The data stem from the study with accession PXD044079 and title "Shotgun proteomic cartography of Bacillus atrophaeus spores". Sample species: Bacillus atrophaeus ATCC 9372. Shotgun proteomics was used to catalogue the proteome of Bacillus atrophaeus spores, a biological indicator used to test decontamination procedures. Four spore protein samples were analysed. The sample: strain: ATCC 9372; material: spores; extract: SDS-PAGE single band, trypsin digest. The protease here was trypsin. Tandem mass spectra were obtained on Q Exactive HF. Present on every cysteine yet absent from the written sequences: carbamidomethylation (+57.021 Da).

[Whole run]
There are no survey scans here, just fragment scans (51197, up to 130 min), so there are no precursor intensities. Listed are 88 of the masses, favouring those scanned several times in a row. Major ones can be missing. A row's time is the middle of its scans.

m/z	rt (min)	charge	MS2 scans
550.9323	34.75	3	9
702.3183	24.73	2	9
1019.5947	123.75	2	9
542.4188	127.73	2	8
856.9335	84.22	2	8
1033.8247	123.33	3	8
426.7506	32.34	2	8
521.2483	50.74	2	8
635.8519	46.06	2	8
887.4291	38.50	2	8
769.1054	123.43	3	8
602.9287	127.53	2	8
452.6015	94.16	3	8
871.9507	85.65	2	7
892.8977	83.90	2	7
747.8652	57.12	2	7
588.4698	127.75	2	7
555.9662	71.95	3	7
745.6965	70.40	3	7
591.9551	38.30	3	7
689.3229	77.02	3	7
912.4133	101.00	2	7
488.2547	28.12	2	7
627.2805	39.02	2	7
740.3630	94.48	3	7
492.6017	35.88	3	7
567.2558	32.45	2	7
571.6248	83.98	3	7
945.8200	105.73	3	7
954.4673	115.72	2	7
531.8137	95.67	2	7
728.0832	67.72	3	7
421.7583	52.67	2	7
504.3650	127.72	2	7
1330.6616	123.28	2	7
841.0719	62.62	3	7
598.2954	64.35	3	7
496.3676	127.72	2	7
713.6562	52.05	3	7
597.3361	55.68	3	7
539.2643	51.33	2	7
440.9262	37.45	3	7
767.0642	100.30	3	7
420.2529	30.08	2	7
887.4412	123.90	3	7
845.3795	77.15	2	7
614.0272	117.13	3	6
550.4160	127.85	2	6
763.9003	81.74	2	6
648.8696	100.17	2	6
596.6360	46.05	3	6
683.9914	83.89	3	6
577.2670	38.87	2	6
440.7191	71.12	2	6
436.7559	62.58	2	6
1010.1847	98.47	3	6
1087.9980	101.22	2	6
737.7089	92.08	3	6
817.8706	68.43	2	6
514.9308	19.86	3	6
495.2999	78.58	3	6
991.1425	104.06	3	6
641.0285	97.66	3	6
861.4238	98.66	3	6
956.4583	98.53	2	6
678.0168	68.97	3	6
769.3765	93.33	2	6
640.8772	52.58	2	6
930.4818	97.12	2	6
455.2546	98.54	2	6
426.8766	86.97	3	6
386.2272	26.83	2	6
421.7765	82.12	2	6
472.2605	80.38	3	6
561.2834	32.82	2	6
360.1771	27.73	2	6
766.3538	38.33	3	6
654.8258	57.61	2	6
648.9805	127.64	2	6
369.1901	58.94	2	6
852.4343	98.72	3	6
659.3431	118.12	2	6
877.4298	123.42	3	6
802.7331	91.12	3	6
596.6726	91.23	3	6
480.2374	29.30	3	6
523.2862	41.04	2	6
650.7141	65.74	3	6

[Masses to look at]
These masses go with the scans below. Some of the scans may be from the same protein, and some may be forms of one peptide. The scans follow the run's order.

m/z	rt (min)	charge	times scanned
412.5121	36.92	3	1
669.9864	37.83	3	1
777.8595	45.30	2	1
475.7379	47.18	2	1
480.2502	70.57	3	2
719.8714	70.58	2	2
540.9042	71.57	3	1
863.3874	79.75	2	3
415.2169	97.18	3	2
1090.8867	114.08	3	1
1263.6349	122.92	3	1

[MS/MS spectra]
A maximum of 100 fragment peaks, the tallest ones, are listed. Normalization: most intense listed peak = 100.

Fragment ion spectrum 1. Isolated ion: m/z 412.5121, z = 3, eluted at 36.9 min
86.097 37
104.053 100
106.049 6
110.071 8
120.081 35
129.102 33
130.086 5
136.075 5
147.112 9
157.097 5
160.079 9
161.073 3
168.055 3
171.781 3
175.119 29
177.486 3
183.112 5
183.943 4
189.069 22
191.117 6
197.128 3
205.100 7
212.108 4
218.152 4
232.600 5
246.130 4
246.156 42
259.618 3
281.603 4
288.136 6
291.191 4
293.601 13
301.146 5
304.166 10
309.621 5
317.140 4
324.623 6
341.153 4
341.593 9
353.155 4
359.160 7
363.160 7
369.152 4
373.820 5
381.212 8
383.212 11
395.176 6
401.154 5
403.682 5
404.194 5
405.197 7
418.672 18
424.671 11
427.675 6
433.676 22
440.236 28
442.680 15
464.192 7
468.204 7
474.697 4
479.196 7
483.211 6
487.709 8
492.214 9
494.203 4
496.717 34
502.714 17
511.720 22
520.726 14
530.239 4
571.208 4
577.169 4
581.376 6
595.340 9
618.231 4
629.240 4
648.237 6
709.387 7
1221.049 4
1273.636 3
Best candidate: no reliable match

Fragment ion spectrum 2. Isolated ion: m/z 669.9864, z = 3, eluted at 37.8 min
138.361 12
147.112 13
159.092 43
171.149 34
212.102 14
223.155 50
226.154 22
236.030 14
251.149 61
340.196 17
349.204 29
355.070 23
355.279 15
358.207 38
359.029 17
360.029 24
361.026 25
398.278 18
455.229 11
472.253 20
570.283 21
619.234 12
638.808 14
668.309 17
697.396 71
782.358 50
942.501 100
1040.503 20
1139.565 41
Best candidate: HLGCTVNWNNDPKNPNK
Match confidence: 99%
Labelled peaks:
| m/z | ion |
|---|---|
| 147.112 | y1 |
| 159.092 | Imm-W |
| 212.102 | int NP |
| 223.155 | a2 |
| 226.154 | int PK |
| 251.149 | b2 |
| 340.196 | y3-H2O |
| 349.204 | y6²⁺ |
| 358.207 | y3 |
| 472.253 | y4 |
| 668.309 | b6 |
| 697.396 | y6 |
| 782.358 | b7 |
| 1040.503 | y9 |

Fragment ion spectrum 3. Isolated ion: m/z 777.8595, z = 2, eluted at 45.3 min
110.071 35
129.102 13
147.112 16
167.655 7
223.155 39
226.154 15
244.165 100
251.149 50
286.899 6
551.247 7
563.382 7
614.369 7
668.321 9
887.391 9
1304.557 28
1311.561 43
Relative to scan 2, the neutral mass is about 453.23 Da lighter. Shared peaks include scan 2's b2, b6 and y1. Shifted by that mass: that scan's y6 to 244.165 (y2 here).
Best candidate: HLGCTVNWNNDPK
Match confidence: 90%
Labelled peaks:
| m/z | ion |
|---|---|
| 110.071 | Imm-H |
| 129.102 | y1-H2O |
| 147.112 | y1 |
| 223.155 | a2 |
| 226.154 | y2-H2O |
| 244.165 | y2 |
| 251.149 | b2 |
| 551.247 | b5-H2O |
| 668.321 | b6 |
| 887.391 | y7 |
| 1304.557 | y11 |
| 1311.561 | b11 |

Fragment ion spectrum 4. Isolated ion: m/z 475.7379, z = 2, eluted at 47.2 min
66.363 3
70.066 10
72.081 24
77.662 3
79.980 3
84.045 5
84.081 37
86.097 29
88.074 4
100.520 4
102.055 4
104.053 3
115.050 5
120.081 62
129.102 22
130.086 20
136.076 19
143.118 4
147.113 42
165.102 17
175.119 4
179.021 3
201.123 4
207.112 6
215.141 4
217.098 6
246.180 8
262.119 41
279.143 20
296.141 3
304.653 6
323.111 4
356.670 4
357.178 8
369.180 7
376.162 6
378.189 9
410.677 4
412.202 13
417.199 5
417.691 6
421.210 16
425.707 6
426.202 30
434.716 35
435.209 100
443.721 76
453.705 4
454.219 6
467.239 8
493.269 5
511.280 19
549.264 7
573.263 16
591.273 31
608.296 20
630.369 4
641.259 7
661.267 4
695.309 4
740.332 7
Best candidate: unidentified

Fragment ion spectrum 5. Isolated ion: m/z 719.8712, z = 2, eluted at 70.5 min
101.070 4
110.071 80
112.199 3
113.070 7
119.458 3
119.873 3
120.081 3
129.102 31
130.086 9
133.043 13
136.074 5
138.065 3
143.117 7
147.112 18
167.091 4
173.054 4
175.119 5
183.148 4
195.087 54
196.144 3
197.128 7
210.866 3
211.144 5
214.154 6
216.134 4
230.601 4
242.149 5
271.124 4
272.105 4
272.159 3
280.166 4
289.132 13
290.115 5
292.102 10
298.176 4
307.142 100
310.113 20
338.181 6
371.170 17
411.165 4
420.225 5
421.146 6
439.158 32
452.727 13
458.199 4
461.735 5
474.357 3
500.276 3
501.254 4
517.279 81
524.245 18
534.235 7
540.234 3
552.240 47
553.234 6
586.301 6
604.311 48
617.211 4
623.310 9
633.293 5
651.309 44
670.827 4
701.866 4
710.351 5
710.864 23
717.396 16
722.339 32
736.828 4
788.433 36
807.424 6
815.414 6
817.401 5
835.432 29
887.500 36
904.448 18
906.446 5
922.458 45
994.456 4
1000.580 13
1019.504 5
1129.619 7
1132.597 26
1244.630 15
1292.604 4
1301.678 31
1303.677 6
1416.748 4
Best candidate: HGDEIVALSPICK
Match confidence: 99%
Labelled peaks:
| m/z | ion |
|---|---|
| 110.071 | Imm-H |
| 129.102 | y1-H2O |
| 130.086 | y1-NH3 |
| 133.043 | Imm-C(cam) |
| 147.112 | y1 |
| 167.091 | a2 |
| 173.054 | int GD |
| 183.148 | int PI-CO |
| 195.087 | b2 |
| 211.144 | int PI |
| 272.159 | int ALS |
| 280.166 | int LSP-H2O |
| 289.132 | y2-H2O |
| 290.115 | y2-NH3 |
| 292.102 | b3-H2O |
| 298.176 | int LSP |
| 307.142 | y2 |
| 310.113 | b3 |
| 420.225 | y3 |
| 421.146 | b4-H2O |
| 439.158 | b4 |
| 452.727 | b9-H2O²⁺ |
| 461.735 | b9²⁺ |
| 501.254 | b10-H2O²⁺ |
| 517.279 | y4 |
| 524.245 | a5 |
| 534.235 | b5-H2O |
| 552.240 | b5 |
| 586.301 | y5-H2O |
| 604.311 | y5 |
| 623.310 | a6 |
| 633.293 | b6-H2O |
| 651.309 | b6 |
| 710.864 | parent-H2O²⁺ |
| 717.396 | y6 |
| 722.339 | b7 |
| 788.433 | y7 |
| 835.432 | b8 |
| 887.500 | y8 |
| 904.448 | b9-H2O |
| 922.458 | b9 |
| 1000.580 | y9 |
| 1019.504 | b10 |
| 1129.619 | y10 |
| 1132.597 | b11 |
| 1301.678 | y12 |

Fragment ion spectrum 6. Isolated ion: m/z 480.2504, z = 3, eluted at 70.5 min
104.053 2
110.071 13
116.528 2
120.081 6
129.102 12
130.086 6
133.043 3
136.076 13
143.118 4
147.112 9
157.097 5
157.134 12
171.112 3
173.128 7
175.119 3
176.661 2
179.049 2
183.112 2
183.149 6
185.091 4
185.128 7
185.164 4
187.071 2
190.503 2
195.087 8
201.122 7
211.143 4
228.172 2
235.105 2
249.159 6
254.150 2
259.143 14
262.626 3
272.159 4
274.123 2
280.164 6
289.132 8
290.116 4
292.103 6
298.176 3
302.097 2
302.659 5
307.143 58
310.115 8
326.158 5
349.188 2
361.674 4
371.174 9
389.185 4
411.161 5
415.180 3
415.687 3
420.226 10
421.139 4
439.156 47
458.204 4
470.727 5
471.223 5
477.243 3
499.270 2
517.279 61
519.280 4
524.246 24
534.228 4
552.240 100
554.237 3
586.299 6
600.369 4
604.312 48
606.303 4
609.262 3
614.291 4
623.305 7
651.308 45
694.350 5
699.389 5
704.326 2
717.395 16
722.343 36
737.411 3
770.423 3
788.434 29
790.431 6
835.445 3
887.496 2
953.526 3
The same neutral mass as scan 5, in a different charge state and at about the same time. The peaks in common include scan 5's y1, y2, y3, y4, y5, y6, y7 and y8.
Best candidate: HGDEIVALSPICK
Match confidence: 99%
Labelled peaks:
| m/z | ion |
|---|---|
| 110.071 | Imm-H |
| 129.102 | y1-H2O |
| 130.086 | y1-NH3 |
| 133.043 | Imm-C(cam) |
| 143.118 | int VA-CO |
| 147.112 | y1 |
| 157.097 | int SP-CO |
| 157.134 | int AL-CO |
| 171.112 | int VA |
| 173.128 | int LS-CO |
| 183.112 | int LS-H2O |
| 183.149 | int PI-CO |
| 185.091 | int SP |
| 185.128 | int AL |
| 195.087 | b2 |
| 201.122 | int LS |
| 211.143 | int PI |
| 254.150 | int ALS-H2O |
| 259.143 | y4²⁺ |
| 272.159 | int ALS |
| 274.123 | int IC |
| 280.164 | int LSP-H2O |
| 289.132 | y2-H2O |
| 290.116 | y2-NH3 |
| 292.103 | b3-H2O |
| 298.176 | int LSP |
| 302.097 | int GDE |
| 302.659 | y5²⁺ |
| 307.143 | y2 |
| 310.115 | b3 |
| 326.158 | b6²⁺ |
| 361.674 | b7²⁺ |
| 371.174 | int PIC |
| 411.161 | a4 |
| 415.180 | int GDEI |
| 420.226 | y3 |
| 439.156 | b4 |
| 458.204 | int SPIC |
| 499.270 | y4-H2O |
| 517.279 | y4 |
| 524.246 | a5 |
| 534.228 | b5-H2O |
| 552.240 | b5 |
| 586.299 | y5-H2O |
| 604.312 | y5 |
| 651.308 | b6 |
| 694.350 | a7 |
| 699.389 | y6-H2O |
| 717.395 | y6 |
| 722.343 | b7 |
| 770.423 | y7-H2O |
| 788.434 | y7 |
| 887.496 | y8 |

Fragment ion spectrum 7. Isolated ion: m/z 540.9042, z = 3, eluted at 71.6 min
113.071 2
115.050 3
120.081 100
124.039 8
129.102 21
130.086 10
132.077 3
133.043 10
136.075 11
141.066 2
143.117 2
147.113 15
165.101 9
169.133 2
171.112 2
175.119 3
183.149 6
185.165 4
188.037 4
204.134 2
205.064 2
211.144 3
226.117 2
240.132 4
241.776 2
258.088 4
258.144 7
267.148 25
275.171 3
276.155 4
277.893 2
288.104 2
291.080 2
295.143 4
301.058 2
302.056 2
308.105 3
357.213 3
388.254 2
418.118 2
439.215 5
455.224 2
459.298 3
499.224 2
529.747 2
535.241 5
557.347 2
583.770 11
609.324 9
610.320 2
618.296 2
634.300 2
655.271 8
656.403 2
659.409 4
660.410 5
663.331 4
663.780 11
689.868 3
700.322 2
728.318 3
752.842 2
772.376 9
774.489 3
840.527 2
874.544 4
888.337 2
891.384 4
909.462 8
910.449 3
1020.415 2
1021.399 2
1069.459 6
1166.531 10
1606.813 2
Best candidate: FFCPCHYGLYEK
Match confidence: 99%
Labelled peaks:
| m/z | ion |
|---|---|
| 120.081 | Imm-F |
| 129.102 | y1-H2O |
| 130.086 | y1-NH3 |
| 133.043 | Imm-C(cam) |
| 136.075 | Imm-Y |
| 143.117 | int GL-CO |
| 147.113 | y1 |
| 171.112 | int GL |
| 258.088 | int CP |
| 258.144 | y2-H2O |
| 267.148 | a2 |
| 276.155 | y2 |
| 295.143 | b2 |
| 308.105 | int FC |
| 418.118 | int CPC |
| 439.215 | y3 |
| 455.224 | y7²⁺ |
| 535.241 | y8²⁺ |
| 583.770 | y9²⁺ |
| 609.324 | y5 |
| 655.271 | y10-NH3²⁺ |
| 663.780 | y10²⁺ |
| 728.318 | y11-H2O²⁺ |
| 772.376 | y6 |
| 909.462 | y7 |
| 1069.459 | y8 |
| 1166.531 | y9 |

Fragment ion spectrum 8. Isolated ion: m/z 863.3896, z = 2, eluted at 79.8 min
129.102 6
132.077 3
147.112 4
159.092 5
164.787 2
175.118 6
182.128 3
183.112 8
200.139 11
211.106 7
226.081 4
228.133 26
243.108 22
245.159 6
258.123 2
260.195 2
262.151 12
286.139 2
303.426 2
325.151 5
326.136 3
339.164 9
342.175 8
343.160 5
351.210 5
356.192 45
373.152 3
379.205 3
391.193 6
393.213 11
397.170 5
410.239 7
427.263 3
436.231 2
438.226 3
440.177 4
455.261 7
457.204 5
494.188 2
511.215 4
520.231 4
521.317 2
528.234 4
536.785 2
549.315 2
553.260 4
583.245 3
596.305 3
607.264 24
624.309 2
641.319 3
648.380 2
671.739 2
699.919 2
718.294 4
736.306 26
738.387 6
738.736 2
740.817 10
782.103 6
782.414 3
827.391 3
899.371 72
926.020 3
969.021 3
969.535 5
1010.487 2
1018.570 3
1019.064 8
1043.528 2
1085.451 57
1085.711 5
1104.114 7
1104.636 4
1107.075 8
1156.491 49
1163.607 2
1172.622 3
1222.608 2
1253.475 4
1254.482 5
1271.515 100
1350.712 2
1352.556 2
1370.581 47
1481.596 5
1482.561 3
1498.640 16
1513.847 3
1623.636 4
Best candidate: INQVDAWYESEESR
Match confidence: 99%
Labelled peaks:
| m/z | ion |
|---|---|
| 159.092 | Imm-W |
| 175.118 | y1 |
| 200.139 | a2 |
| 211.106 | b2-NH3 |
| 228.133 | b2 |
| 243.108 | int NQ |
| 258.123 | int AW |
| 262.151 | y2 |
| 286.139 | int VDA |
| 339.164 | b3-NH3 |
| 342.175 | int NQV |
| 343.160 | int QVD |
| 356.192 | b3 |
| 373.152 | int DAW |
| 391.193 | y3 |
| 427.263 | a4 |
| 455.261 | b4 |
| 457.204 | int NQVD |
| 520.231 | y4 |
| 553.260 | b5-NH3 |
| 607.264 | y5 |
| 641.319 | b6 |
| 718.294 | y6-H2O |
| 736.306 | y6 |
| 740.817 | y12-H2O²⁺ |
| 827.391 | b7 |
| 899.371 | y7 |
| 1085.451 | y8 |
| 1156.491 | y9 |
| 1254.482 | y10-NH3 |
| 1271.515 | y10 |
| 1352.556 | y11-H2O |
| 1370.581 | y11 |
| 1481.596 | y12-NH3 |
| 1498.640 | y12 |
Further peaks fit a co-eluting peptide: GLAHGLVSGAAHSTADTVRPALQIIK/3 at m/z 861.82, with y1 147.112, y2 260.195, b4 379.205, b5 436.231, b6 549.315, b7 648.380

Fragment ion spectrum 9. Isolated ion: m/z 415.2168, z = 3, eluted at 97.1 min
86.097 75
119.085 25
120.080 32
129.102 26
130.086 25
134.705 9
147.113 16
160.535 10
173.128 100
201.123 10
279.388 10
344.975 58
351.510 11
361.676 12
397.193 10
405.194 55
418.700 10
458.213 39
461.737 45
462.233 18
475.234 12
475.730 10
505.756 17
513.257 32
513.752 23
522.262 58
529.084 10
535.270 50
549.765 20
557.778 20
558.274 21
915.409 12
Best candidate: none found

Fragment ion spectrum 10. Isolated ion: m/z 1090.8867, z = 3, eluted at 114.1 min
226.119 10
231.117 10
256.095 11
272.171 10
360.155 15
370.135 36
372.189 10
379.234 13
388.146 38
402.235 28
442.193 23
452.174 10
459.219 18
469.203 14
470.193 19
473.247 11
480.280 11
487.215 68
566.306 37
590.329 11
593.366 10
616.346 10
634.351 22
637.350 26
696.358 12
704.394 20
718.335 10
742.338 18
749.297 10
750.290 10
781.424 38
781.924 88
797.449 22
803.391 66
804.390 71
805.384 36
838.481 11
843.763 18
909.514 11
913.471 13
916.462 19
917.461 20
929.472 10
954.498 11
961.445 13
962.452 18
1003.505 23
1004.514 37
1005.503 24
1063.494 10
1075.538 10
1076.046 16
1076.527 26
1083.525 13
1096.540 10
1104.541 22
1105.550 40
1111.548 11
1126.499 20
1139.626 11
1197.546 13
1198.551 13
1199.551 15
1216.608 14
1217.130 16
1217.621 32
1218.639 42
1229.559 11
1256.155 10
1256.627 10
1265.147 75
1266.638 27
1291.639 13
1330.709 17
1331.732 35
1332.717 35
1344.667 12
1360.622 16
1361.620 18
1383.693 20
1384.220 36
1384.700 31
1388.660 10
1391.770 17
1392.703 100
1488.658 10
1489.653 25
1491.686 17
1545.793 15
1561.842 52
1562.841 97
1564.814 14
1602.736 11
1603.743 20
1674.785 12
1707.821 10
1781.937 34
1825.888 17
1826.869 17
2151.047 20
Best candidate: DGTNVPGTPPLAPLDHYEQEVKDGFLYLGK
Match confidence: 90%
Labelled peaks:
| m/z | ion |
|---|---|
| 256.095 | b3-H2O |
| 370.135 | b4-H2O |
| 372.189 | int GTNV |
| 379.234 | int PPLA |
| 388.146 | b4 |
| 459.219 | a5 |
| 469.203 | b5-H2O |
| 470.193 | b5-NH3 |
| 480.280 | y4 |
| 487.215 | b5 |
| 593.366 | y5 |
| 742.338 | b8 |
| 797.449 | y7 |
| 913.471 | y15²⁺ |
| 962.452 | y16-NH3²⁺ |
| 1076.046 | y18²⁺ |
| 1111.548 | y19²⁺ |
| 1139.626 | y10 |
| 1216.608 | y21²⁺ |
| 1217.621 | b13 |
| 1256.155 | y22-H2O²⁺ |
| 1256.627 | y22-NH3²⁺ |
| 1265.147 | y22²⁺ |
| 1330.709 | b14 |
| 1383.693 | y25-H2O²⁺ |
| 1384.220 | y25-NH3²⁺ |
| 1392.703 | y25²⁺ |
| 1825.888 | y15 |
| 2151.047 | y18 |

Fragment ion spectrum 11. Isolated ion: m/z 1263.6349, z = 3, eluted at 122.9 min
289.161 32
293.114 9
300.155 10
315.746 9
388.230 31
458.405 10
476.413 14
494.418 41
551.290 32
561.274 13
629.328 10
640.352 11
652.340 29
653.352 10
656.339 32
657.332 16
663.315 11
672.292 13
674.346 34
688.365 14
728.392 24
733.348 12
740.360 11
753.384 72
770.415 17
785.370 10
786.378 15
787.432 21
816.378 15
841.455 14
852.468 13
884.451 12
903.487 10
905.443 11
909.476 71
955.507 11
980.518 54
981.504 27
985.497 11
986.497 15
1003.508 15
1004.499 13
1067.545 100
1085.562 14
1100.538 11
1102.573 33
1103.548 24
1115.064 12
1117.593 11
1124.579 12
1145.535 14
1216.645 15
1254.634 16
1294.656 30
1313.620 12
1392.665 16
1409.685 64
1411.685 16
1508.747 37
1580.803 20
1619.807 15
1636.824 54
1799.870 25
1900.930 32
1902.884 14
Best candidate: no confident match

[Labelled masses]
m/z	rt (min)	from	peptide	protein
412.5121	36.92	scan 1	no label	-
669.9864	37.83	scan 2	HLGCTVNWNNDPKNPNK	Menaquinol:cytochrome c oxidoreductase (Iron-sulfur subunit) (A0ABM5LY30)
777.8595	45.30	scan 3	HLGCTVNWNNDPK	Menaquinol:cytochrome c oxidoreductase (Iron-sulfur subunit) (A0ABM5LY30)
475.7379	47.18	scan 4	no label	-
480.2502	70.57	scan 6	HGDEIVALSPICK	Menaquinol:cytochrome c oxidoreductase (Iron-sulfur subunit) (A0ABM5LY30)
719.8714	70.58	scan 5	HGDEIVALSPICK	Menaquinol:cytochrome c oxidoreductase (Iron-sulfur subunit) (A0ABM5LY30)
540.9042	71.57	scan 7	FFCPCHYGLYEK	Menaquinol:cytochrome c oxidoreductase (Iron-sulfur subunit) (A0ABM5LY30)
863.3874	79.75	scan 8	INQVDAWYESEESR	Menaquinol:cytochrome c oxidoreductase (Iron-sulfur subunit) (A0ABM5LY30)
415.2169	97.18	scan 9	no label	-
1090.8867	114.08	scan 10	DGTNVPGTPPLAPLDHYEQEVKDGFLYLGK	Menaquinol:cytochrome c oxidoreductase (Iron-sulfur subunit) (A0ABM5LY30)
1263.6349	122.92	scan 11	no label	-

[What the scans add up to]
- Scans 2, 3, 5, 6, 7, 8 and 10: 6 peptides of Menaquinol:cytochrome c oxidoreductase (Iron-sulfur subunit) (BATR1942_09150, A0ABM5LY30). These scans cover residues 69-82 and 89-160 of its 167 residues.